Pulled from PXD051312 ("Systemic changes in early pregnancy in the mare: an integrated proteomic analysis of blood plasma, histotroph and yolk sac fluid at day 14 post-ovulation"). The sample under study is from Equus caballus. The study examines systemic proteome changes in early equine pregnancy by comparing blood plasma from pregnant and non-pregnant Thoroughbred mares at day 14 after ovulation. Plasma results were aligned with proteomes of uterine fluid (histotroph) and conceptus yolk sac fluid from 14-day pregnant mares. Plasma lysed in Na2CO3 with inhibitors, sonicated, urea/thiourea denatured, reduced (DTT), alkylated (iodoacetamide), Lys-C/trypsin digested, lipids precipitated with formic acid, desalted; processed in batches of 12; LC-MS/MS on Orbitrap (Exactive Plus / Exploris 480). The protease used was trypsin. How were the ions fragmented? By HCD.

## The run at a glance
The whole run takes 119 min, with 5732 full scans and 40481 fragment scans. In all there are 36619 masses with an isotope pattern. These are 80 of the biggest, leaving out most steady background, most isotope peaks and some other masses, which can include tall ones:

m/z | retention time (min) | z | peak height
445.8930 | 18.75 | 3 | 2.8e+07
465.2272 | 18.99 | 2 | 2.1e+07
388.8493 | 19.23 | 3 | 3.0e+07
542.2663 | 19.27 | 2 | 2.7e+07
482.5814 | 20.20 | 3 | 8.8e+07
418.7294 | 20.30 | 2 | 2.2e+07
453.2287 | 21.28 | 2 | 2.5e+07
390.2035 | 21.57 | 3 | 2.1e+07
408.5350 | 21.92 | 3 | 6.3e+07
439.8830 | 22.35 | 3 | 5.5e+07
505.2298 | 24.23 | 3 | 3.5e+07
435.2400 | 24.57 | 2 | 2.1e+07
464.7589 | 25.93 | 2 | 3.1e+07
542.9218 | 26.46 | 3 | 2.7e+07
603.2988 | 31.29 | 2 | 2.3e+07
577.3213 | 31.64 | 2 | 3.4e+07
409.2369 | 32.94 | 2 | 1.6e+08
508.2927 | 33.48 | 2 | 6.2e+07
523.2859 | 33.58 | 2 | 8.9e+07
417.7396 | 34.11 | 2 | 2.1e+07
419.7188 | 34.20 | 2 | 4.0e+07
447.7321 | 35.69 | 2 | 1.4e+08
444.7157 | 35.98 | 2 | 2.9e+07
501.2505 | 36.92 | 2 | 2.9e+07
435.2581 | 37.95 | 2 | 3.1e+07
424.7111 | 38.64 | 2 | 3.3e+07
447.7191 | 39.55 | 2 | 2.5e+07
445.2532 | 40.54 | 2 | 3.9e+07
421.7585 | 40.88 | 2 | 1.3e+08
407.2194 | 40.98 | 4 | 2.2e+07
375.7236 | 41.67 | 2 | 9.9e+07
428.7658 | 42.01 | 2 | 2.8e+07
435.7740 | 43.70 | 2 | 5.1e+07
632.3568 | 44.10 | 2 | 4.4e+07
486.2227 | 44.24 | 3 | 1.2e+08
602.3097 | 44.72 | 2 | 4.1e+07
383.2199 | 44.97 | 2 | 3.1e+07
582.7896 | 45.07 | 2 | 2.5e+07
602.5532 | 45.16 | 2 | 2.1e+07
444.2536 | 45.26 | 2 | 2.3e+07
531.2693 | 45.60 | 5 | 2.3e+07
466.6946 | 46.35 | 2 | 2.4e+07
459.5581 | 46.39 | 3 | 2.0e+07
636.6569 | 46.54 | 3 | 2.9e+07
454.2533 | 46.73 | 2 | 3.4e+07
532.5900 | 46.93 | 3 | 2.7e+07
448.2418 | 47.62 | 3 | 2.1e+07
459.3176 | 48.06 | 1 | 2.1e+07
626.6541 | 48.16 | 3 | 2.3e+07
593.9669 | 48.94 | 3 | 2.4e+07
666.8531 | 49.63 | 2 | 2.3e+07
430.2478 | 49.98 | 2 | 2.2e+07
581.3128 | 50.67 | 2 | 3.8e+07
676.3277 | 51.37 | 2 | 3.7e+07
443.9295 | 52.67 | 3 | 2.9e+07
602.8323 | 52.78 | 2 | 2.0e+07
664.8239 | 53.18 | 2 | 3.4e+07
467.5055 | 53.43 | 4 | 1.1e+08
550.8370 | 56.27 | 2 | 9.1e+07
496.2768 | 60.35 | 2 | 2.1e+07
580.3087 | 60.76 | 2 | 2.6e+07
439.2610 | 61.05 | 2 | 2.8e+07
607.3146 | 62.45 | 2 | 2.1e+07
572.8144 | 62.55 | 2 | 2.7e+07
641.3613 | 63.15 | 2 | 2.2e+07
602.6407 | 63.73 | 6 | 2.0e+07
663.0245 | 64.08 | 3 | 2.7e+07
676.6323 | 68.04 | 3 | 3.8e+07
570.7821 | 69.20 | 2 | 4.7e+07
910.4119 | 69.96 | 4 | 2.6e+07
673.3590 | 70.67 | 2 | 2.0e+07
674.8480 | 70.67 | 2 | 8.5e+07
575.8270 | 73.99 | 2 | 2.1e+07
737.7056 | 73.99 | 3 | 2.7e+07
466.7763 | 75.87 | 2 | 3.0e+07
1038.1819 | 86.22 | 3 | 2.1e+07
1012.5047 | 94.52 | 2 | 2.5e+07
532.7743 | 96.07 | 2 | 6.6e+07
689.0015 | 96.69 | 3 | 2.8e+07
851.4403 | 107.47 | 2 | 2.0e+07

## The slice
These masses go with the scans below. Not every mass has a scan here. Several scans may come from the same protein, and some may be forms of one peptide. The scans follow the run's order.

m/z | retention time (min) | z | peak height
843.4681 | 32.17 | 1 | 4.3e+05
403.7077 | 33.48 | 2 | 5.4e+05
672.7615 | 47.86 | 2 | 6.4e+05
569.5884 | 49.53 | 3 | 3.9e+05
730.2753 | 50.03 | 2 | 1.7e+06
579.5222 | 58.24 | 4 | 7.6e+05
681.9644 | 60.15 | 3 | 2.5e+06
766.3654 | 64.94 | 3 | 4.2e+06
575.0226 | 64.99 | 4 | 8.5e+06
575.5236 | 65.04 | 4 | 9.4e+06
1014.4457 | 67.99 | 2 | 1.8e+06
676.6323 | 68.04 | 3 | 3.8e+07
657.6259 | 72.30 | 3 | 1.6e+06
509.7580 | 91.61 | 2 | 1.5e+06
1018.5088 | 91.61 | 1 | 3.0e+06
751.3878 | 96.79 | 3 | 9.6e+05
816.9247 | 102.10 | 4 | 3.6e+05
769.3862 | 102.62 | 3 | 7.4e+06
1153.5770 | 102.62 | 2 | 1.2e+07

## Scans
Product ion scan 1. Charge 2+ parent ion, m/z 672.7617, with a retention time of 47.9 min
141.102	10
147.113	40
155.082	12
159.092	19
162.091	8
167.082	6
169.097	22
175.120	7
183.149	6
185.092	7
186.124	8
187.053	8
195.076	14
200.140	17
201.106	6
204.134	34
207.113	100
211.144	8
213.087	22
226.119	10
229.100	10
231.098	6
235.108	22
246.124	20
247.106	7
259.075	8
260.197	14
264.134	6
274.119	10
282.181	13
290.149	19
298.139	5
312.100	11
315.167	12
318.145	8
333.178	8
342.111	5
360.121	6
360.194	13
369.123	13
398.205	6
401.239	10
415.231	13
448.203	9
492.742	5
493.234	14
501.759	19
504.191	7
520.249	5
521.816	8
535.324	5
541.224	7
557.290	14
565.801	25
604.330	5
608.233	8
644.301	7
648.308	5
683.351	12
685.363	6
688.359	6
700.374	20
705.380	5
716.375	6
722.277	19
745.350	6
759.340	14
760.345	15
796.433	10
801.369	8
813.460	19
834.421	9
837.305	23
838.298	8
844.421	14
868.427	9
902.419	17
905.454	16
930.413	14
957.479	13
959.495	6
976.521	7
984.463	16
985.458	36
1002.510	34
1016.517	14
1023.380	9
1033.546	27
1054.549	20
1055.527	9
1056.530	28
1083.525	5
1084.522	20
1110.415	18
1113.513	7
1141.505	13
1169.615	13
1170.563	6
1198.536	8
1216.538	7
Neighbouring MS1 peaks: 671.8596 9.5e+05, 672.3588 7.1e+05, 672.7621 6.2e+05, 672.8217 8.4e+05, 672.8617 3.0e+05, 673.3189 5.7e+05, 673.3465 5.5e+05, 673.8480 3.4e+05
Candidate sequences:
1. SFSWDNC[Carbamidomethyl]DEGK: secure
Source protein: GM2 activator protein (GM2A, Q3S4D6)
Peak labels: 147.11 (y1), 204.13 (y2), 333.18 (y3), 448.20 (y4), 608.23 (y5), 722.28 (y6), 837.31 (y7), 1023.38 (y8), 1110.42 (y9), 235.11 (b2), 186.12 (y2-H2O), 315.17 (y3-H2O), 207.11 (a2), 159.09 (immonium W)

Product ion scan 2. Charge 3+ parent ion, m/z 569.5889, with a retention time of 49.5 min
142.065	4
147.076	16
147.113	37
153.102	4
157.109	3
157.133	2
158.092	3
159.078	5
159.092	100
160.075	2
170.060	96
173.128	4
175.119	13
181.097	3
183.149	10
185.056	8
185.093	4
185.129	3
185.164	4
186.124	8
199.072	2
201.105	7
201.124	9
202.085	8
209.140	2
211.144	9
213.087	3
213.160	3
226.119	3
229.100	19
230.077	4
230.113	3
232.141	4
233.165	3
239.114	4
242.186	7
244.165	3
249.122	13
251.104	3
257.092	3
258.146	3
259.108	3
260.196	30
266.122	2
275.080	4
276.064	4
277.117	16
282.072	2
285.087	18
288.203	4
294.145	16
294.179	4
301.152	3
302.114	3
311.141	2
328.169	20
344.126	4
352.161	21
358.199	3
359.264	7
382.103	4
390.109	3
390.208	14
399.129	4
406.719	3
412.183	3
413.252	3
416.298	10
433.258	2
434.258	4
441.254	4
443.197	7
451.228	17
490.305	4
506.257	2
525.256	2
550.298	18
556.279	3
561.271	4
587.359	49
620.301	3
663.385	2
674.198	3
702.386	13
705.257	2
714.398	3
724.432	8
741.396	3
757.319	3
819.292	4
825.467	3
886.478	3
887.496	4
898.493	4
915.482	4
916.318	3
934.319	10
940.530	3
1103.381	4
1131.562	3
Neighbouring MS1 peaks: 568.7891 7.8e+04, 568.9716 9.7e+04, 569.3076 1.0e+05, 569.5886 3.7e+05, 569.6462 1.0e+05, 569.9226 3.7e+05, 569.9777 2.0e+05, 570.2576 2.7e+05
Candidate sequences:
1. WDNC[Carbamidomethyl]DEGKDPMVLK: secure
Source protein: GM2 activator protein (GM2A, Q3S4D6)
Peak labels: 147.11 (y1), 260.20 (y2), 359.26 (y3), 490.31 (y4), 587.36 (y5), 294.18 (y5²⁺), 702.39 (y6), 887.50 (y8), 1131.56 (y10), 302.11 (b2), 242.19 (y2-H2O), 399.13 (b3-NH3), 1103.38 (b9-NH3), 301.15 (internal-GKD), 328.17 (internal-PMV), 344.13 (internal-DPM), 390.11 (internal-DNC[Carbamidomethyl]), 441.25 (internal-PMVL), 443.20 (internal-DPMV), 159.09 (immonium W)

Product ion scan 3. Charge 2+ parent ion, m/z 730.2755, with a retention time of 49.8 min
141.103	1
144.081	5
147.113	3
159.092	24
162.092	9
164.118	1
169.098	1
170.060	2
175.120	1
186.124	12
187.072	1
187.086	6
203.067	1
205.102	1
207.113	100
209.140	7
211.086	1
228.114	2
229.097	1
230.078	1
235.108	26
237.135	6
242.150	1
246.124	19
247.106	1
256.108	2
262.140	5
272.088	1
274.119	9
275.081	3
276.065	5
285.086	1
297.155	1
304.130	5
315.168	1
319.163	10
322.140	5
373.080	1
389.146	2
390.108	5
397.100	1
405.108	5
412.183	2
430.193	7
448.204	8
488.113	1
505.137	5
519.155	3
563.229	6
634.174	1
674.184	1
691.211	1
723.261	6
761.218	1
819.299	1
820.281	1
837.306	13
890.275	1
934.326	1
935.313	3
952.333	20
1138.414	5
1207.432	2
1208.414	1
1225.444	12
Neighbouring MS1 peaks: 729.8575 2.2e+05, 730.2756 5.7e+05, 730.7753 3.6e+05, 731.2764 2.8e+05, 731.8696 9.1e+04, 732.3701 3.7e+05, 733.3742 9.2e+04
Against scan 1, this peptide measures about 115.03 Da heavier. Shared peaks include scan 1's b2. Moved by the same mass: that scan's y1 to 262.14 (y2 here), y2 to 319.16 (y3 here), y3 to 448.20 (y4 here), y4 to 563.23 (y5 here), y5 to 723.26 (y6 here).
Candidate sequences:
1. SFSWDNC[Carbamidomethyl]DEGKD: secure
Source protein: GM2 activator protein (GM2A, Q3S4D6)
Peak labels: 262.14 (y2), 319.16 (y3), 448.20 (y4), 563.23 (y5), 723.26 (y6), 837.31 (y7), 952.33 (y8), 1138.41 (y9), 1225.44 (y10), 235.11 (b2), 322.14 (b3), 430.19 (y4-H2O), 819.30 (y7-H2O), 820.28 (y7-NH3), 934.33 (y8-H2O), 935.31 (y8-NH3), 1207.43 (y10-H2O), 1208.41 (y10-NH3), 304.13 (b3-H2O), 207.11 (a2), 186.12 (internal-GK), 187.07 (internal-EG), 230.08 (internal-DN), 246.12 (internal-SW-CO), 256.11 (internal-SW-H2O), 274.12 (internal-SW), 275.08 (internal-NC[Carbamidomethyl]), 276.07 (internal-C[Carbamidomethyl]D), 297.16 (internal-EGK-H2O), 315.17 (internal-EGK), 389.15 (internal-SWD), 390.11 (internal-DNC[Carbamidomethyl]), 405.11 (internal-C[Carbamidomethyl]DE), 505.14 (internal-DNC[Carbamidomethyl]D), 159.09 (immonium W)

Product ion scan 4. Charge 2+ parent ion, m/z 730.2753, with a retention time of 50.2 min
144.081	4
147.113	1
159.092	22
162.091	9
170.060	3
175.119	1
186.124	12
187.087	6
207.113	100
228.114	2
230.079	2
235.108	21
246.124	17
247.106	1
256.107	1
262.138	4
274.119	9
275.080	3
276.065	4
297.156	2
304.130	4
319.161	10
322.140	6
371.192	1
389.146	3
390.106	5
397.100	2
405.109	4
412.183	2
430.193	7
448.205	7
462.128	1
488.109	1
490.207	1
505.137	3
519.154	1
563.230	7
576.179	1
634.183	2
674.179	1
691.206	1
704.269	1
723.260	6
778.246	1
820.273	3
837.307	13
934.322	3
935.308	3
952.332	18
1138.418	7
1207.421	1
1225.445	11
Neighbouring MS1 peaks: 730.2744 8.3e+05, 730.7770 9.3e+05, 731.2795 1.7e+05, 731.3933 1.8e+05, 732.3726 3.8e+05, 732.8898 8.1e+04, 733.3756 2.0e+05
The same precursor as scan 3 and at about the same time. The peaks in common include scan 3's y3, y4, y5, y6, y7, y8, y9 and y10.
Candidate sequences:
1. SFSWDNC[Carbamidomethyl]DEGKD: secure
Source protein: GM2 activator protein (GM2A, Q3S4D6)
Peak labels: 262.14 (y2), 319.16 (y3), 448.21 (y4), 563.23 (y5), 723.26 (y6), 837.31 (y7), 952.33 (y8), 1138.42 (y9), 1225.45 (y10), 235.11 (b2), 322.14 (b3), 430.19 (y4-H2O), 820.27 (y7-NH3), 934.32 (y8-H2O), 935.31 (y8-NH3), 1207.42 (y10-H2O), 304.13 (b3-H2O), 490.21 (b4-H2O), 207.11 (a2), 186.12 (internal-GK), 230.08 (internal-DN), 246.12 (internal-SW-CO), 256.11 (internal-SW-H2O), 274.12 (internal-SW), 275.08 (internal-NC[Carbamidomethyl]), 276.07 (internal-C[Carbamidomethyl]D), 389.15 (internal-SWD), 390.11 (internal-DNC[Carbamidomethyl]), 405.11 (internal-C[Carbamidomethyl]DE), 462.13 (internal-C[Carbamidomethyl]DEG), 505.14 (internal-DNC[Carbamidomethyl]D), 519.15 (internal-NC[Carbamidomethyl]DE), 159.09 (immonium W)

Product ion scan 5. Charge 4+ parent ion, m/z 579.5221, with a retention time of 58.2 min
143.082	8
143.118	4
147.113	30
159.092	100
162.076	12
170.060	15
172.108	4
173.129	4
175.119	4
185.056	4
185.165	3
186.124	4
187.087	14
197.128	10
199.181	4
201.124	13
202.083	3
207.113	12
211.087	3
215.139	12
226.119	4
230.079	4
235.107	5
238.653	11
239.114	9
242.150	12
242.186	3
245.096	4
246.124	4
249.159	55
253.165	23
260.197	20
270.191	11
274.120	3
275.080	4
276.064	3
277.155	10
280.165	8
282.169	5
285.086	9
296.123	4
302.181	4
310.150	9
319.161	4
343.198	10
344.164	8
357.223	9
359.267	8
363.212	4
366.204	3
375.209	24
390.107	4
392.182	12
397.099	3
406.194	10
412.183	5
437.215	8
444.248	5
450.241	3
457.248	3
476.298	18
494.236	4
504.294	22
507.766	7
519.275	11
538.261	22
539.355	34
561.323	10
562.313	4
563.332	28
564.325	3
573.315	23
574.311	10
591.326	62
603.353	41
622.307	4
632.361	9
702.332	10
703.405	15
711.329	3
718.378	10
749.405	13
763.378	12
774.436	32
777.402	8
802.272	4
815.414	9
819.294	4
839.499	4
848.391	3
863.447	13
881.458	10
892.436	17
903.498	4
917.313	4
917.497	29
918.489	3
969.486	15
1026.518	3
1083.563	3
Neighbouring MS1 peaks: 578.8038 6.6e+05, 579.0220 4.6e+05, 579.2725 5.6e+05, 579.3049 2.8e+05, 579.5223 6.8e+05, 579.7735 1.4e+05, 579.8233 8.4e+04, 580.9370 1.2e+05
Candidate sequences:
1. LRSFSWDNC[Carbamidomethyl]DEGKDPM[Oxidation]VLK isolated at M+2: secure
Source protein: GM2 activator protein (GM2A, Q3S4D6)
Peak labels: 147.11 (y1), 260.20 (y2), 359.27 (y3), 603.35 (y5), 302.18 (y5²⁺), 718.38 (y6), 903.50 (y8), 711.33 (y12²⁺), 270.19 (b2), 357.22 (b3), 504.29 (b4), 591.33 (b5), 777.40 (b6), 892.44 (b7), 242.19 (y2-H2O), 539.36 (y5-CH4SO), 839.50 (y8-CH4SO), 507.77 (y9-H2O²⁺), 1083.56 (y10-CH4SO), 702.33 (y12-H2O²⁺), 253.17 (b2-NH3), 573.32 (b5-H2O), 476.30 (a4), 563.33 (a5), 749.41 (a6), 344.16 (internal-PM[Oxidation]V), 390.11 (internal-DNC[Carbamidomethyl]), 457.25 (internal-PM[Oxidation]VL), 159.09 (immonium W)

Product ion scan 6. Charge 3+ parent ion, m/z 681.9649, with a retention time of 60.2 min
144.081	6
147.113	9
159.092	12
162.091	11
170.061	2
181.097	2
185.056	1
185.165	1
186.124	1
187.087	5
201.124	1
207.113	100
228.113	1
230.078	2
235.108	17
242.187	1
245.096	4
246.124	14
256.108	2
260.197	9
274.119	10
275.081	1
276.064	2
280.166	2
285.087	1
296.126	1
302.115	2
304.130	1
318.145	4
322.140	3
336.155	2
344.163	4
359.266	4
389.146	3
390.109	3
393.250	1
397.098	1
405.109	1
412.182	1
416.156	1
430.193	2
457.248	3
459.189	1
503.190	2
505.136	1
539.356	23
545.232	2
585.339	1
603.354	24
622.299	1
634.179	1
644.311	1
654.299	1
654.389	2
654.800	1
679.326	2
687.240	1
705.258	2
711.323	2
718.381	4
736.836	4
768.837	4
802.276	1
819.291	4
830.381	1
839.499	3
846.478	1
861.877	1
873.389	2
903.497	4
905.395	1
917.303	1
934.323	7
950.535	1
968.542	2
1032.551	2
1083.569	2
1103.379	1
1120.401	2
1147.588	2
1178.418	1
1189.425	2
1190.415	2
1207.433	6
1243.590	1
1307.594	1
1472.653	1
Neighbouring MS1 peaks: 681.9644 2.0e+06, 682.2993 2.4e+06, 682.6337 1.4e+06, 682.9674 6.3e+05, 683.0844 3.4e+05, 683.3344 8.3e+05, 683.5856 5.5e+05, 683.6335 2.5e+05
Against scan 2, this peptide measures about 337.13 Da heavier. Shared peaks include scan 2's y1, y2 and y3.
Candidate sequences:
1. SFSWDNC[Carbamidomethyl]DEGKDPM[Oxidation]VLK: secure
Source protein: GM2 activator protein (GM2A, Q3S4D6)
Peak labels: 147.11 (y1), 260.20 (y2), 359.27 (y3), 603.35 (y5), 718.38 (y6), 846.48 (y7), 903.50 (y8), 1307.59 (y11), 654.30 (y11²⁺), 711.32 (y12²⁺), 768.84 (y13²⁺), 861.88 (y14²⁺), 905.40 (y15²⁺), 235.11 (b2), 322.14 (b3), 242.19 (y2-H2O), 539.36 (y5-CH4SO), 839.50 (y8-CH4SO), 968.54 (y9-CH4SO), 1083.57 (y10-CH4SO), 622.30 (y11-CH4SO²⁺), 679.33 (y12-CH4SO²⁺), 736.84 (y13-CH4SO²⁺), 873.39 (y15-CH4SO²⁺), 304.13 (b3-H2O), 207.11 (a2), 186.12 (internal-GK), 230.08 (internal-DN), 245.10 (internal-PM[Oxidation]), 246.12 (internal-SW-CO), 256.11 (internal-SW-H2O), 274.12 (internal-SW), 275.08 (internal-NC[Carbamidomethyl]), 276.06 (internal-C[Carbamidomethyl]D), 302.12 (internal-WD), 344.16 (internal-PM[Oxidation]V), 389.15 (internal-SWD), 390.11 (internal-DNC[Carbamidomethyl]), 405.11 (internal-C[Carbamidomethyl]DE), 416.16 (internal-WDN), 430.19 (internal-DEGK), 457.25 (internal-PM[Oxidation]VL), 459.19 (internal-DPM[Oxidation]V), 503.19 (internal-SWDN), 505.14 (internal-DNC[Carbamidomethyl]D), 159.09 (immonium W), 654.80 (y11²⁺ 13C)

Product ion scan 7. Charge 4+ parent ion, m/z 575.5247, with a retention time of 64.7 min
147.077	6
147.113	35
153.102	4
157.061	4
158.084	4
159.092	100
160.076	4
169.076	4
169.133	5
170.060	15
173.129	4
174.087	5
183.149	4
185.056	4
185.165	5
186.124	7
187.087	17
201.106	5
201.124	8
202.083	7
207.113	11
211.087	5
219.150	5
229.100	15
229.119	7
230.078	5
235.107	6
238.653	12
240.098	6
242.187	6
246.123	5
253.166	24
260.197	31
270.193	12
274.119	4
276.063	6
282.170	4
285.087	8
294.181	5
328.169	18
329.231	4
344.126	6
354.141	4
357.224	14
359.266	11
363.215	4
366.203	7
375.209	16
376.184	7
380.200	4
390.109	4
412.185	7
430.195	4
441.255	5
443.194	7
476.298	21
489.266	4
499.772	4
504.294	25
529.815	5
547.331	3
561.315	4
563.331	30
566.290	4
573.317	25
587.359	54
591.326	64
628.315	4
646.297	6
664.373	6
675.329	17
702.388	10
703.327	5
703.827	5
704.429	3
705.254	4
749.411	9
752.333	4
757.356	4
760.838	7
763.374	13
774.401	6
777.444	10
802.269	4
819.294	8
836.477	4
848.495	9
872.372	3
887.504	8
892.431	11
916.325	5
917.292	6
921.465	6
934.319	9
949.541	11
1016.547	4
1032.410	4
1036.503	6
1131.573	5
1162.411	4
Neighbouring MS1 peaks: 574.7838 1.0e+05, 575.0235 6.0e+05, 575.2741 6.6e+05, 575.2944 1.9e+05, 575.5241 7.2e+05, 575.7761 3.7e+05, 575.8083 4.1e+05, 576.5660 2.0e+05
Candidate sequences:
1. LRSFSWDNC[Carbamidomethyl]DEGKDPMVLK isolated at M+2: secure
Source protein: GM2 activator protein (GM2A, Q3S4D6)
Peak labels: 147.11 (y1), 260.20 (y2), 359.27 (y3), 587.36 (y5), 294.18 (y5²⁺), 702.39 (y6), 887.50 (y8), 1016.55 (y9), 1131.57 (y10), 566.29 (y10²⁺), 703.33 (y12²⁺), 760.84 (y13²⁺), 270.19 (b2), 357.22 (b3), 504.29 (b4), 591.33 (b5), 892.43 (b7), 242.19 (y2-H2O), 499.77 (y9-H2O²⁺), 752.33 (y13-NH3²⁺), 253.17 (b2-NH3), 573.32 (b5-H2O), 380.20 (b6-H2O²⁺), 329.23 (a3), 476.30 (a4), 563.33 (a5), 186.12 (internal-GK), 201.11 (internal-PM-CO), 202.08 (internal-DN-CO), 207.11 (internal-SF-CO), 229.10 (internal-PM), 230.08 (internal-DN), 235.11 (internal-SF), 246.12 (internal-SW-CO), 274.12 (internal-SW), 276.06 (internal-C[Carbamidomethyl]D), 328.17 (internal-PMV), 344.13 (internal-DPM), 390.11 (internal-DNC[Carbamidomethyl]), 430.20 (internal-DEGK), 441.26 (internal-PMVL), 443.19 (internal-DPMV), 159.09 (immonium W), 703.83 (y12²⁺ 13C)

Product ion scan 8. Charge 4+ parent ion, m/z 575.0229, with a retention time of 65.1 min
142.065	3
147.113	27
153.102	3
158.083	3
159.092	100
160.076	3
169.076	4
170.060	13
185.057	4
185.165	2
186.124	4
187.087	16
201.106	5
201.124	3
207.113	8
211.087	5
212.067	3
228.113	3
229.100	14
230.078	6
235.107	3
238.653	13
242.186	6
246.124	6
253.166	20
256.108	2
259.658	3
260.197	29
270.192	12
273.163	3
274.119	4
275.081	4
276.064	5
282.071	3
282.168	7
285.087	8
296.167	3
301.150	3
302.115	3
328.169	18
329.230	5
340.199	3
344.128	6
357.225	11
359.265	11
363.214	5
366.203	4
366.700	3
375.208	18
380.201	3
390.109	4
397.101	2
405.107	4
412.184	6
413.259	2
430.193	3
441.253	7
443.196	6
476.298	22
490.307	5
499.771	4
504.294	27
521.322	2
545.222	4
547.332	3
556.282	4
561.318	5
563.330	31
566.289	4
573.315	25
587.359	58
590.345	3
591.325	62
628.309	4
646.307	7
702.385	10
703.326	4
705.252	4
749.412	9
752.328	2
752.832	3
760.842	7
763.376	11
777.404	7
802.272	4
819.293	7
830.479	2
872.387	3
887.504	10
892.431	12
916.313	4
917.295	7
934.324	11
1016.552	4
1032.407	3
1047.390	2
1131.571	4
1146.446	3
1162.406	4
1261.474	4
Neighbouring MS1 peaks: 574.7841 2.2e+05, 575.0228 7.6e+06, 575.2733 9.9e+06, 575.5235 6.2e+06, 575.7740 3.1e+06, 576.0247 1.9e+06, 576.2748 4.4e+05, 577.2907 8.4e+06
Relative to scan 2, this peptide measures about 590.32 Da heavier. Recurring here: scan 2's y1, y2, y3, y4, y5, y6, y8 and y10. Shifted by that mass: scan 2's b2 to 892.43 (b7 here).
Candidate sequences:
1. LRSFSWDNC[Carbamidomethyl]DEGKDPMVLK: secure
Source protein: GM2 activator protein (GM2A, Q3S4D6)
Peak labels: 147.11 (y1), 260.20 (y2), 359.27 (y3), 490.31 (y4), 587.36 (y5), 702.39 (y6), 830.48 (y7), 887.50 (y8), 1016.55 (y9), 1131.57 (y10), 566.29 (y10²⁺), 646.31 (y11²⁺), 703.33 (y12²⁺), 760.84 (y13²⁺), 270.19 (b2), 357.23 (b3), 504.29 (b4), 591.33 (b5), 296.17 (b5²⁺), 777.40 (b6), 892.43 (b7), 242.19 (y2-H2O), 499.77 (y9-H2O²⁺), 752.33 (y13-NH3²⁺), 253.17 (b2-NH3), 340.20 (b3-NH3), 573.32 (b5-H2O), 380.20 (b6-H2O²⁺), 329.23 (a3), 476.30 (a4), 563.33 (a5), 749.41 (a6), 186.12 (internal-GK), 201.11 (internal-PM-CO), 207.11 (internal-SF-CO), 229.10 (internal-PM), 230.08 (internal-DN), 235.11 (internal-SF), 246.12 (internal-SW-CO), 256.11 (internal-SW-H2O), 274.12 (internal-SW), 275.08 (internal-NC[Carbamidomethyl]), 276.06 (internal-C[Carbamidomethyl]D), 301.15 (internal-GKD), 302.12 (internal-WD), 328.17 (internal-PMV), 344.13 (internal-DPM), 390.11 (internal-DNC[Carbamidomethyl]), 405.11 (internal-C[Carbamidomethyl]DE), 430.19 (internal-DEGK), 441.25 (internal-PMVL), 443.20 (internal-DPMV), 159.09 (immonium W), 752.83 (y13-NH3²⁺ 13C)

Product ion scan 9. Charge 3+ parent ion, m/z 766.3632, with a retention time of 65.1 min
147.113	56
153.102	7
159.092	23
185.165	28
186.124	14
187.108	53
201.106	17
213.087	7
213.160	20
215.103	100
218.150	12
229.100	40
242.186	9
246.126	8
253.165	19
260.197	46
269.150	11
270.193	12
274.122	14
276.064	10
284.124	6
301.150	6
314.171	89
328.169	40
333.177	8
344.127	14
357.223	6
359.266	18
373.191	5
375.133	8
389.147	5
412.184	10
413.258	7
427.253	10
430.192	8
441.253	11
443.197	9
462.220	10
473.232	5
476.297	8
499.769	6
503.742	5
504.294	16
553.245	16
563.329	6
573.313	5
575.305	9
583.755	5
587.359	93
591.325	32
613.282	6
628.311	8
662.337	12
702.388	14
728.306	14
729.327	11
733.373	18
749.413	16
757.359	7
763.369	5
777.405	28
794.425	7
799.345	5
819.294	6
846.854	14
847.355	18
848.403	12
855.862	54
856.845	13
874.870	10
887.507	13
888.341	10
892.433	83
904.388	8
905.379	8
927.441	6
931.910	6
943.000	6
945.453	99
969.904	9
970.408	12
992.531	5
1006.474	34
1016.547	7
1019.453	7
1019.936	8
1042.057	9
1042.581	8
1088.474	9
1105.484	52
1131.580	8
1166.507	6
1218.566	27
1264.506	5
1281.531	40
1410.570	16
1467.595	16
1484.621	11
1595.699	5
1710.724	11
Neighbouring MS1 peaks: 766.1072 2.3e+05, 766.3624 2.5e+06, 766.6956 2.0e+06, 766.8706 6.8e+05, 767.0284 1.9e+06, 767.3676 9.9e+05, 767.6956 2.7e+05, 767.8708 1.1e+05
The same neutral mass as scan 8, at another charge and at about the same time. Recurring here: that scan's y1, y2, y3, y5, y6, y8, y9 and y10.
Candidate sequences:
1. LRSFSWDNC[Carbamidomethyl]DEGKDPMVLK: secure
Source protein: GM2 activator protein (GM2A, Q3S4D6)
Peak labels: 147.11 (y1), 260.20 (y2), 359.27 (y3), 587.36 (y5), 702.39 (y6), 887.51 (y8), 1016.55 (y9), 1131.58 (y10), 270.19 (b2), 357.22 (b3), 504.29 (b4), 591.33 (b5), 777.41 (b6), 892.43 (b7), 1006.47 (b8), 503.74 (b8²⁺), 1166.51 (b9), 583.76 (b9²⁺), 1281.53 (b10), 1410.57 (b11), 1467.60 (b12), 1595.70 (b13), 1710.72 (b14), 855.86 (b14²⁺), 904.39 (b15²⁺), 969.90 (b16²⁺), 1019.45 (b17²⁺), 242.19 (y2-H2O), 499.77 (y9-H2O²⁺), 253.17 (b2-NH3), 573.31 (b5-H2O), 1264.51 (b10-NH3), 846.85 (b14-H2O²⁺), 847.36 (b14-NH3²⁺), 476.30 (a4), 563.33 (a5), 749.41 (a6), 185.17 (internal-VL-CO), 186.12 (internal-GK), 201.11 (internal-PM-CO), 213.09 (internal-DP), 213.16 (internal-VL), 229.10 (internal-PM), 276.06 (internal-C[Carbamidomethyl]D), 301.15 (internal-GKD), 328.17 (internal-PMV), 344.13 (internal-DPM), 389.15 (internal-SWD), 430.19 (internal-DEGK), 441.25 (internal-PMVL), 443.20 (internal-DPMV), 159.09 (immonium W), 970.41 (b16²⁺ 13C)
Another precursor seems to contribute: DVVIC[Carbamidomethyl]PDASLEDAK (2+), giving 215.10 (b2), 218.15 (y2), 314.17 (b3), 333.18 (y3), 427.25 (b4), 462.22 (y4), 575.31 (y5), 662.34 (y6), 733.37 (y7), 848.40 (y8), 945.45 (y9), 1105.48 (y10), 1218.57 (y11)

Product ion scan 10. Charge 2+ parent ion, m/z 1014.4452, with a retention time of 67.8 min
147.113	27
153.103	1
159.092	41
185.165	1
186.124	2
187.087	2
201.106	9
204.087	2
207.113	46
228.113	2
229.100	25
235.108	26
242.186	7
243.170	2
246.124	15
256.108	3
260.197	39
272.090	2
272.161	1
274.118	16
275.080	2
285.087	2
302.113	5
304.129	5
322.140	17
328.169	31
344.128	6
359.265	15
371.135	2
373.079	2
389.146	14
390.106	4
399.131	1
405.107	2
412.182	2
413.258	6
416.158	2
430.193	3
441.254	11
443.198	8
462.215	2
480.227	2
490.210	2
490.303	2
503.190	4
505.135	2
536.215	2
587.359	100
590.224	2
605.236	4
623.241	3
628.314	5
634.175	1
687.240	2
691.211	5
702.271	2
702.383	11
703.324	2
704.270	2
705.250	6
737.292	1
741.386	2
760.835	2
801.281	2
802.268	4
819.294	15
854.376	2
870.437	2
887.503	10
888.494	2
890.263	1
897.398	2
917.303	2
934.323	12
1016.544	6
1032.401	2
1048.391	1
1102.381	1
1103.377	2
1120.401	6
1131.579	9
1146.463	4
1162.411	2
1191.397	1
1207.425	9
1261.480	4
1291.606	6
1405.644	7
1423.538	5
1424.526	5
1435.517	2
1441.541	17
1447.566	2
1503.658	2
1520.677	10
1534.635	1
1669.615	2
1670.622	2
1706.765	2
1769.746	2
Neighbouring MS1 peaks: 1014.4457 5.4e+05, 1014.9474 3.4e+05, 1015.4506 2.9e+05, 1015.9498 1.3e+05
Relative to scan 6, this peptide measures about 16.00 Da lighter. The peaks in common include scan 6's b2, b3, y1, y2 and y3. Shifted by that mass, divided by the ion's charge: that scan's y5 to 587.36, y6 to 702.38, y8 to 887.50, y11 to 1291.61, y12²⁺ to 703.32.
Candidate sequences:
1. SFSWDNC[Carbamidomethyl]DEGKDPMVLK: secure
Source protein: GM2 activator protein (GM2A, Q3S4D6)
Peak labels: 147.11 (y1), 260.20 (y2), 359.27 (y3), 490.30 (y4), 587.36 (y5), 702.38 (y6), 887.50 (y8), 1016.54 (y9), 1131.58 (y10), 1291.61 (y11), 1405.64 (y12), 703.32 (y12²⁺), 1520.68 (y13), 760.84 (y13²⁺), 1706.77 (y14), 897.40 (y15²⁺), 235.11 (b2), 322.14 (b3), 623.24 (b5), 737.29 (b6), 1441.54 (b12), 1669.62 (b14), 242.19 (y2-H2O), 243.17 (y2-NH3), 1503.66 (y13-NH3), 304.13 (b3-H2O), 490.21 (b4-H2O), 605.24 (b5-H2O), 1423.54 (b12-H2O), 1424.53 (b12-NH3), 207.11 (a2), 186.12 (internal-GK), 201.11 (internal-PM-CO), 229.10 (internal-PM), 246.12 (internal-SW-CO), 256.11 (internal-SW-H2O), 274.12 (internal-SW), 275.08 (internal-NC[Carbamidomethyl]), 302.11 (internal-WD), 328.17 (internal-PMV), 344.13 (internal-DPM), 371.14 (internal-SWD-H2O), 389.15 (internal-SWD), 390.11 (internal-DNC[Carbamidomethyl]), 405.11 (internal-C[Carbamidomethyl]DE), 416.16 (internal-WDN), 430.19 (internal-DEGK), 441.25 (internal-PMVL), 443.20 (internal-DPMV), 503.19 (internal-SWDN), 505.14 (internal-DNC[Carbamidomethyl]D), 536.22 (internal-FSWD), 159.09 (immonium W), 1670.62 (b14 13C)

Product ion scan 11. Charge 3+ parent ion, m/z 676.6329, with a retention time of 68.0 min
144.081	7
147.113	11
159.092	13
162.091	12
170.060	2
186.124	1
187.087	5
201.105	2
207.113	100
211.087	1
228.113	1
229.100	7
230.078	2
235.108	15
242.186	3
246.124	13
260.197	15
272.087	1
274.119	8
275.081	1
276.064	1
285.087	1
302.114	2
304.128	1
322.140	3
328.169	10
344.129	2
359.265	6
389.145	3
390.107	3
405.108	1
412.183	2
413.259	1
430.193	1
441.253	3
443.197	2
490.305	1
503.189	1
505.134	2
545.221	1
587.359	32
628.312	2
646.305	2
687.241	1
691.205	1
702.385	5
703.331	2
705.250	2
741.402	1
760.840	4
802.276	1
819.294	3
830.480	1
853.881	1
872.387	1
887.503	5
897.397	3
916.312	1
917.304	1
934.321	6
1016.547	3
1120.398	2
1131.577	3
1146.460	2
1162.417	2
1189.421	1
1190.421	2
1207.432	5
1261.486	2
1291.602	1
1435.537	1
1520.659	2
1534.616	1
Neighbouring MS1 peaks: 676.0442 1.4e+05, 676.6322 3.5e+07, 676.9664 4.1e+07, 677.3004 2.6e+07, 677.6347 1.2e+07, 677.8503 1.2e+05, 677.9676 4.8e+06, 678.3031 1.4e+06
Same neutral mass as scan 10, at another charge and at about the same time. The peaks in common include scan 10's y8, y9, y10, y11, y12²⁺, y13, y13²⁺ and y15²⁺.
Candidate sequences:
1. SFSWDNC[Carbamidomethyl]DEGKDPMVLK: secure
Source protein: GM2 activator protein (GM2A, Q3S4D6)
Peak labels: 147.11 (y1), 260.20 (y2), 359.27 (y3), 490.31 (y4), 587.36 (y5), 702.39 (y6), 830.48 (y7), 887.50 (y8), 1016.55 (y9), 1131.58 (y10), 1291.60 (y11), 646.31 (y11²⁺), 703.33 (y12²⁺), 1520.66 (y13), 760.84 (y13²⁺), 853.88 (y14²⁺), 897.40 (y15²⁺), 235.11 (b2), 322.14 (b3), 242.19 (y2-H2O), 304.13 (b3-H2O), 207.11 (a2), 186.12 (internal-GK), 201.11 (internal-PM-CO), 229.10 (internal-PM), 230.08 (internal-DN), 246.12 (internal-SW-CO), 274.12 (internal-SW), 275.08 (internal-NC[Carbamidomethyl]), 276.06 (internal-C[Carbamidomethyl]D), 302.11 (internal-WD), 328.17 (internal-PMV), 344.13 (internal-DPM), 389.15 (internal-SWD), 390.11 (internal-DNC[Carbamidomethyl]), 405.11 (internal-C[Carbamidomethyl]DE), 430.19 (internal-DEGK), 441.25 (internal-PMVL), 443.20 (internal-DPMV), 503.19 (internal-SWDN), 505.13 (internal-DNC[Carbamidomethyl]D), 159.09 (immonium W)

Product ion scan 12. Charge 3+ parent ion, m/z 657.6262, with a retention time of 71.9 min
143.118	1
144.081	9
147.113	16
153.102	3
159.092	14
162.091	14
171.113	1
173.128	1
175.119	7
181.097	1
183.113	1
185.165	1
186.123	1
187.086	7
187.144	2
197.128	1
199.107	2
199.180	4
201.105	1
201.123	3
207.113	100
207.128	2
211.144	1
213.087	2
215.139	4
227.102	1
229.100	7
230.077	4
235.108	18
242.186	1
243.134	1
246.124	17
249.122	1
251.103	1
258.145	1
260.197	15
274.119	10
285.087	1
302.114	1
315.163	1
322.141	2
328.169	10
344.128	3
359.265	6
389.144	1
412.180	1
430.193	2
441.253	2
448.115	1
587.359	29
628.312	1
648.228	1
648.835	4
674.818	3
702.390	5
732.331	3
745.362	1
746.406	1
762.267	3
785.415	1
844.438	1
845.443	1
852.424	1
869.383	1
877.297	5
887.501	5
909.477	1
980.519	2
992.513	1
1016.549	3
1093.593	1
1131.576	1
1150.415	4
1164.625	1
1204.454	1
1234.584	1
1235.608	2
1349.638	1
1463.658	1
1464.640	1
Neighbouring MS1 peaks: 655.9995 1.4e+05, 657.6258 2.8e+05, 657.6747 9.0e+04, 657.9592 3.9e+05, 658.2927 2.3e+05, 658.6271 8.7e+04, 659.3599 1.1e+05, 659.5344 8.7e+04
Relative to scan 10, this peptide measures about 57.02 Da lighter. Shared peaks include scan 10's y1, y2, y3, y5, y6, y8, y9 and y10. Moved by the same mass, divided by the ion's charge: that scan's y11 to 1234.58, y12²⁺ to 674.82, y13 to 1463.66, y13²⁺ to 732.33.
Candidate sequences:
1. SFSWDNCDEGKDPMVLK: secure
Source protein: GM2 activator protein (GM2A, Q3S4D6)
Peak labels: 147.11 (y1), 260.20 (y2), 359.27 (y3), 587.36 (y5), 702.39 (y6), 887.50 (y8), 1016.55 (y9), 1131.58 (y10), 1234.58 (y11), 674.82 (y12²⁺), 1463.66 (y13), 732.33 (y13²⁺), 235.11 (b2), 322.14 (b3), 242.19 (y2-H2O), 207.11 (a2), 186.12 (internal-GK), 201.11 (internal-PM-CO), 213.09 (internal-DP), 229.10 (internal-PM), 230.08 (internal-DN), 246.12 (internal-SW-CO), 274.12 (internal-SW), 302.11 (internal-WD), 328.17 (internal-PMV), 344.13 (internal-DPM), 389.14 (internal-SWD), 430.19 (internal-DEGK), 441.25 (internal-PMVL), 448.12 (internal-DNCD), 159.09 (immonium W)

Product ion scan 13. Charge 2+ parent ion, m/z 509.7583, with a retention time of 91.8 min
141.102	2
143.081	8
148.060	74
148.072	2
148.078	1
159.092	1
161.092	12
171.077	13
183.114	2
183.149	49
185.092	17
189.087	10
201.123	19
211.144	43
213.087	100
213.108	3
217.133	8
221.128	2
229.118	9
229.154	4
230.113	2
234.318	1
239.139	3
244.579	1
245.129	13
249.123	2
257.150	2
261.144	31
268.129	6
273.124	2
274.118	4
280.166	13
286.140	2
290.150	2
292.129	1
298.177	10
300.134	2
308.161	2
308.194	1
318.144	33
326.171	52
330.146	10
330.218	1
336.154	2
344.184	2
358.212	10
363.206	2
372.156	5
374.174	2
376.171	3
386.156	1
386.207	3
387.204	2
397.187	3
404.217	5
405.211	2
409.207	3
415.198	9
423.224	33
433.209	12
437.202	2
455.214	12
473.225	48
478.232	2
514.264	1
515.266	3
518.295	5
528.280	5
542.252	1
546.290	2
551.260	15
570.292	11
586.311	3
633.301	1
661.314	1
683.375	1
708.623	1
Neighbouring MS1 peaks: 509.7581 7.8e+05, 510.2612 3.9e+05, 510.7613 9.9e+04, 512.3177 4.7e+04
Candidate sequences:
1. STFPLPDLE: secure
Source protein: GM2 activator protein (GM2A, Q3S4D6)
Peak labels: 148.06 (y1), 261.14 (y2), 376.17 (y3), 473.23 (y4), 586.31 (y5), 189.09 (b2), 336.15 (b3), 433.21 (b4), 546.29 (b5), 455.21 (y4-H2O), 171.08 (b2-H2O), 318.14 (b3-H2O), 415.20 (b4-H2O), 528.28 (b5-H2O), 161.09 (a2), 308.16 (a3), 405.21 (a4), 518.30 (a5), 326.17 (internal-LPD), 358.21 (internal-FPL), 423.22 (internal-PLPD)

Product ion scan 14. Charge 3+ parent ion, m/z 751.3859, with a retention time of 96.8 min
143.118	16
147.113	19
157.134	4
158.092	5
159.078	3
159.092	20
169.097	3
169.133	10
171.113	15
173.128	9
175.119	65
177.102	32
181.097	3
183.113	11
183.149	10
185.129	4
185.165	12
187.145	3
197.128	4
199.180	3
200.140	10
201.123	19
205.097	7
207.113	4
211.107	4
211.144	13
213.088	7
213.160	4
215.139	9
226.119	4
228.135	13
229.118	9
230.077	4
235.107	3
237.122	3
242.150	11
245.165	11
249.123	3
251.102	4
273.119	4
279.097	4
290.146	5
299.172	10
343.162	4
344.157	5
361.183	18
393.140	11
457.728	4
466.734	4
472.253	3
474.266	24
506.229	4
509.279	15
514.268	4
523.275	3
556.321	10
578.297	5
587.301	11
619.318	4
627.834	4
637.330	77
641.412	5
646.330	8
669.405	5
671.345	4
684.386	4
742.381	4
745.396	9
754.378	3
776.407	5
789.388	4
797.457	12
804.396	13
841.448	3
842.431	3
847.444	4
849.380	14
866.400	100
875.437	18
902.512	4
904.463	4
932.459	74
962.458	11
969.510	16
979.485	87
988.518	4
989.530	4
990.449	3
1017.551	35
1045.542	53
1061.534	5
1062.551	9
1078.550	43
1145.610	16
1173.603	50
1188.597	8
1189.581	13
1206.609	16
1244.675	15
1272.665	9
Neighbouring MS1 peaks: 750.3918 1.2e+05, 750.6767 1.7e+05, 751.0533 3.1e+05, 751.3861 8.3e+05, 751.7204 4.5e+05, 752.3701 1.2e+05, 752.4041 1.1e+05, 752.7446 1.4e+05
Candidate sequences:
1. GFGDLRSAAGLQVLNDYLADR isolated at M+1: secure
Source protein: Eukaryotic translation elongation factor 1 beta 2 (EEF1B2, A0A9L0SWR3)
Peak labels: 175.12 (y1), 290.15 (y2), 361.18 (y3), 181.10 (y3²⁺), 474.27 (y4), 637.33 (y5), 866.40 (y7), 979.49 (y8), 1078.55 (y9), 1206.61 (y10), 205.10 (b2), 646.33 (b6), 804.40 (b8), 875.44 (b9), 932.46 (b10), 466.73 (b10²⁺), 1045.54 (b11), 523.28 (b11²⁺), 1173.60 (b12), 587.30 (b12²⁺), 1272.67 (b13), 158.09 (y1-NH3), 273.12 (y2-NH3), 344.16 (y3-NH3), 619.32 (y5-H2O), 849.38 (y7-NH3), 962.46 (y8-NH3), 1061.53 (y9-NH3), 1188.60 (y10-H2O), 1189.58 (y10-NH3), 457.73 (b10-H2O²⁺), 514.27 (b11-H2O²⁺), 578.30 (b12-H2O²⁺), 627.83 (b13-H2O²⁺), 177.10 (a2), 776.41 (a8), 847.44 (a9), 904.46 (a10), 1017.55 (a11), 1145.61 (a12), 1244.68 (a13), 143.12 (internal-GL-CO), 157.13 (internal-LA-CO), 159.08 (internal-SA), 171.11 (internal-GL), 185.13 (internal-LA), 185.17 (internal-VL-CO), 200.14 (internal-QV-CO), 201.12 (internal-DL-CO), 213.16 (internal-VL), 228.14 (internal-QV), 229.12 (internal-DL), 230.08 (internal-ND), 242.15 (internal-LQ), 251.10 (internal-DY-CO), 279.10 (internal-DY), 299.17 (internal-GLQ), 343.16 (internal-LND), 393.14 (internal-NDY), 472.25 (internal-DLRS)

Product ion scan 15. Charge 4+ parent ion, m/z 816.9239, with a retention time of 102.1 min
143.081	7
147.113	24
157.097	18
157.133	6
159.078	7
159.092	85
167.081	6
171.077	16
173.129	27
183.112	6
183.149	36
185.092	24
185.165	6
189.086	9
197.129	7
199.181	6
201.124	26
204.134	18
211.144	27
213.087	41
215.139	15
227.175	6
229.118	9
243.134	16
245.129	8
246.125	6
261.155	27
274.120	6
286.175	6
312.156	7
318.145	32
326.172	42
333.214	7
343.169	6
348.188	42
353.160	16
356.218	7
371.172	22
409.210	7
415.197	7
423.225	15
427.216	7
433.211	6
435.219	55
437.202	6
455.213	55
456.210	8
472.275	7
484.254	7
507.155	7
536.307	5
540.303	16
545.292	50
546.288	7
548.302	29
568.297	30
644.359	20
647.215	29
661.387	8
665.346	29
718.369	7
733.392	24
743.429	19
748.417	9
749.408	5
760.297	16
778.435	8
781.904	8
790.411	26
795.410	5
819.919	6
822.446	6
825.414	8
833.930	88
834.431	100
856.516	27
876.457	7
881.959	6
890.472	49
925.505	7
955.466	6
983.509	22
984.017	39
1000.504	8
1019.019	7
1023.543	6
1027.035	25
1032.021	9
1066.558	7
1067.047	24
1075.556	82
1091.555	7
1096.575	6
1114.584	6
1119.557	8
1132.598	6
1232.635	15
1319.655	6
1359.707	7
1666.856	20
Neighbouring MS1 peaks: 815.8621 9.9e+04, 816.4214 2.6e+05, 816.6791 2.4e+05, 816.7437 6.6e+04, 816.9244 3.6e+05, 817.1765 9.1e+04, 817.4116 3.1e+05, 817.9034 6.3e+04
Candidate sequences:
1. STFPLPDLELPSWLSNGNYRVQSILSSGGK isolated at M+2: secure
Source protein: GM2 activator protein (GM2A, Q3S4D6)
Peak labels: 147.11 (y1), 204.13 (y2), 261.16 (y3), 348.19 (y4), 435.22 (y5), 548.30 (y6), 661.39 (y7), 748.42 (y8), 733.39 (y14²⁺), 790.41 (y15²⁺), 1666.86 (y16), 833.93 (y16²⁺), 890.47 (y17²⁺), 983.51 (y18²⁺), 1027.04 (y19²⁺), 1075.56 (y20²⁺), 189.09 (b2), 433.21 (b4), 546.29 (b5), 1000.50 (b9), 644.36 (y7-NH3), 781.90 (y15-NH3²⁺), 825.41 (y16-NH3²⁺), 881.96 (y17-NH3²⁺), 1066.56 (y20-H2O²⁺), 1067.05 (y20-NH3²⁺), 171.08 (b2-H2O), 318.15 (b3-H2O), 415.20 (b4-H2O), 157.10 (internal-PS-CO), 167.08 (internal-PS-H2O), 173.13 (internal-LS-CO), 183.11 (internal-LS-H2O), 183.15 (internal-PL-CO), 185.09 (internal-PS), 199.18 (internal-IL-CO), 201.12 (internal-LS), 211.14 (internal-PL), 213.09 (internal-PD), 215.14 (internal-LE-CO), 227.18 (internal-IL), 229.12 (internal-DL), 243.13 (internal-LE), 245.13 (internal-FP), 246.13 (internal-SW-CO), 274.12 (internal-SW), 326.17 (internal-LPD), 353.16 (internal-PSW-H2O), 356.22 (internal-LEL), 371.17 (internal-PSW), 423.23 (internal-PLPD), 427.22 (internal-ELPS), 455.21 (internal-PDLE), 484.25 (internal-LPSW), 536.31 (internal-PLPDL), 568.30 (internal-PDLEL), 665.35 (internal-PLPDLE), 159.09 (immonium W), 834.43 (y16²⁺ 13C), 984.02 (y18²⁺ 13C)

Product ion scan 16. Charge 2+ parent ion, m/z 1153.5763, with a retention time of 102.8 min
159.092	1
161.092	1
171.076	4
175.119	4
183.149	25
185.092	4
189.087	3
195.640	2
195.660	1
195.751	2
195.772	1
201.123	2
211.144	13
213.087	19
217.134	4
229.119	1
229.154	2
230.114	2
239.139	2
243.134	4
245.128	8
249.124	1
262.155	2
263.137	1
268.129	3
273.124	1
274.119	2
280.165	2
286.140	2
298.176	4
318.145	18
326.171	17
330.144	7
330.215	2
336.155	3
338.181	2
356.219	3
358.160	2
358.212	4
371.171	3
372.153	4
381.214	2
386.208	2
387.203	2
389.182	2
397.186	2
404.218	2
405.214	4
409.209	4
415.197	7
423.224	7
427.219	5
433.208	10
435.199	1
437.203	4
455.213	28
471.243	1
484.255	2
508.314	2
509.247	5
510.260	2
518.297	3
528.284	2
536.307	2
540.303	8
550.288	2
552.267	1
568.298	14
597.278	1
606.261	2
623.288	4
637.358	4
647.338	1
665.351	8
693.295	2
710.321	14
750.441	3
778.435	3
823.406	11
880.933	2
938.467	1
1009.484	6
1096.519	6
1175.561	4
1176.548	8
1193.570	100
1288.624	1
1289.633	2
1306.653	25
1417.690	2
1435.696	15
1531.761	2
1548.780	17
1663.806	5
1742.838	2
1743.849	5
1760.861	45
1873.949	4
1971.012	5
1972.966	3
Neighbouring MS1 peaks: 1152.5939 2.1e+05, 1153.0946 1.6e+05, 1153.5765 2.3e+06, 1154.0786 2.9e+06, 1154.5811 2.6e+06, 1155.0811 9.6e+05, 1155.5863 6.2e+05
Compared with scan 13, the neutral mass is about 1287.64 Da heavier. The peaks in common include scan 13's b2, b3 and b4. Shifted by that mass: scan 13's y1 to 1435.70 (y12 here), y2 to 1548.78 (y13 here), y3 to 1663.81 (y14 here), y4 to 1760.86 (y15 here), y5 to 1873.95 (y16 here).
Candidate sequences:
1. STFPLPDLELPSWLSNGNYR: secure
Source protein: GM2 activator protein (GM2A, Q3S4D6)
Peak labels: 175.12 (y1), 338.18 (y2), 509.25 (y4), 623.29 (y5), 710.32 (y6), 823.41 (y7), 1009.48 (y8), 1096.52 (y9), 1193.57 (y10), 1306.65 (y11), 1435.70 (y12), 1548.78 (y13), 1663.81 (y14), 1760.86 (y15), 880.93 (y15²⁺), 1873.95 (y16), 1971.01 (y17), 189.09 (b2), 336.16 (b3), 433.21 (b4), 435.20 (y3-NH3), 606.26 (y5-NH3), 693.30 (y6-NH3), 1175.56 (y10-H2O), 1176.55 (y10-NH3), 1289.63 (y11-NH3), 1417.69 (y12-H2O), 1531.76 (y13-NH3), 1742.84 (y15-H2O), 171.08 (b2-H2O), 318.15 (b3-H2O), 415.20 (b4-H2O), 528.28 (b5-H2O), 161.09 (a2), 405.21 (a4), 183.15 (internal-PL-CO), 185.09 (internal-PS), 201.12 (internal-LS), 211.14 (internal-PL), 213.09 (internal-PD), 217.13 (internal-FP-CO), 229.12 (internal-DL), 243.13 (internal-LE), 245.13 (internal-FP), 249.12 (internal-TF), 274.12 (internal-SW), 280.17 (internal-LPS-H2O), 298.18 (internal-LPS), 326.17 (internal-LPD), 356.22 (internal-LEL), 358.16 (internal-DLE), 358.21 (internal-FPL), 371.17 (internal-PSW), 387.20 (internal-SWL), 423.22 (internal-PLPD), 427.22 (internal-ELPS), 455.21 (internal-PDLE), 471.24 (internal-DLEL), 484.26 (internal-LPSW), 536.31 (internal-PLPDL), 568.30 (internal-PDLEL), 665.35 (internal-PLPDLE), 159.09 (immonium W)

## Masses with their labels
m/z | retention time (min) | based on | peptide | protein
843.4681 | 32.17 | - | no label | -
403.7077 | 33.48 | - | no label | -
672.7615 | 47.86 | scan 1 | SFSWDNC[Carbamidomethyl]DEGK | GM2A
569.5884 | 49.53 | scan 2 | WDNC[Carbamidomethyl]DEGKDPMVLK | GM2A
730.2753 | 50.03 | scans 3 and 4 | SFSWDNC[Carbamidomethyl]DEGKD | GM2A
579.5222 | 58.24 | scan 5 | LRSFSWDNC[Carbamidomethyl]DEGKDPM[Oxidation]VLK isolated at M+2 | GM2A
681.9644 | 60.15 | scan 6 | SFSWDNC[Carbamidomethyl]DEGKDPM[Oxidation]VLK | GM2A
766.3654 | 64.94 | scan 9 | LRSFSWDNC[Carbamidomethyl]DEGKDPMVLK | GM2A
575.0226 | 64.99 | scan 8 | LRSFSWDNC[Carbamidomethyl]DEGKDPMVLK | GM2A
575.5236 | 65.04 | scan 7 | LRSFSWDNC[Carbamidomethyl]DEGKDPMVLK isolated at M+2 | GM2A
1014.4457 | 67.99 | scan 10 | SFSWDNC[Carbamidomethyl]DEGKDPMVLK | GM2A
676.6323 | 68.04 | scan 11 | SFSWDNC[Carbamidomethyl]DEGKDPMVLK | GM2A
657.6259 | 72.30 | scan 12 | SFSWDNCDEGKDPMVLK | GM2A
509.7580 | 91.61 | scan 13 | STFPLPDLE | GM2A
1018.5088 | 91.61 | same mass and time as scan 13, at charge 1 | STFPLPDLE | GM2A
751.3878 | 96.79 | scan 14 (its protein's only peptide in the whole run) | GFGDLRSAAGLQVLNDYLADR isolated at M+1 | EEF1B2 (rests on one peptide)
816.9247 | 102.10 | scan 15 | STFPLPDLELPSWLSNGNYRVQSILSSGGK isolated at M+2 | GM2A
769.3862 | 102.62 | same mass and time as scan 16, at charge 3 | STFPLPDLELPSWLSNGNYR | GM2A
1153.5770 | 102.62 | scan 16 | STFPLPDLELPSWLSNGNYR | GM2A

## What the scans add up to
- Scans 1, 2, 3, 4, 5, 6, 7, 8, 9, 10, 11, 12, 13, 15 and 16: 8 peptides of GM2 activator protein (GM2A, Q3S4D6). These scans cover residues 31-49 and 150-179 of its 193 residues.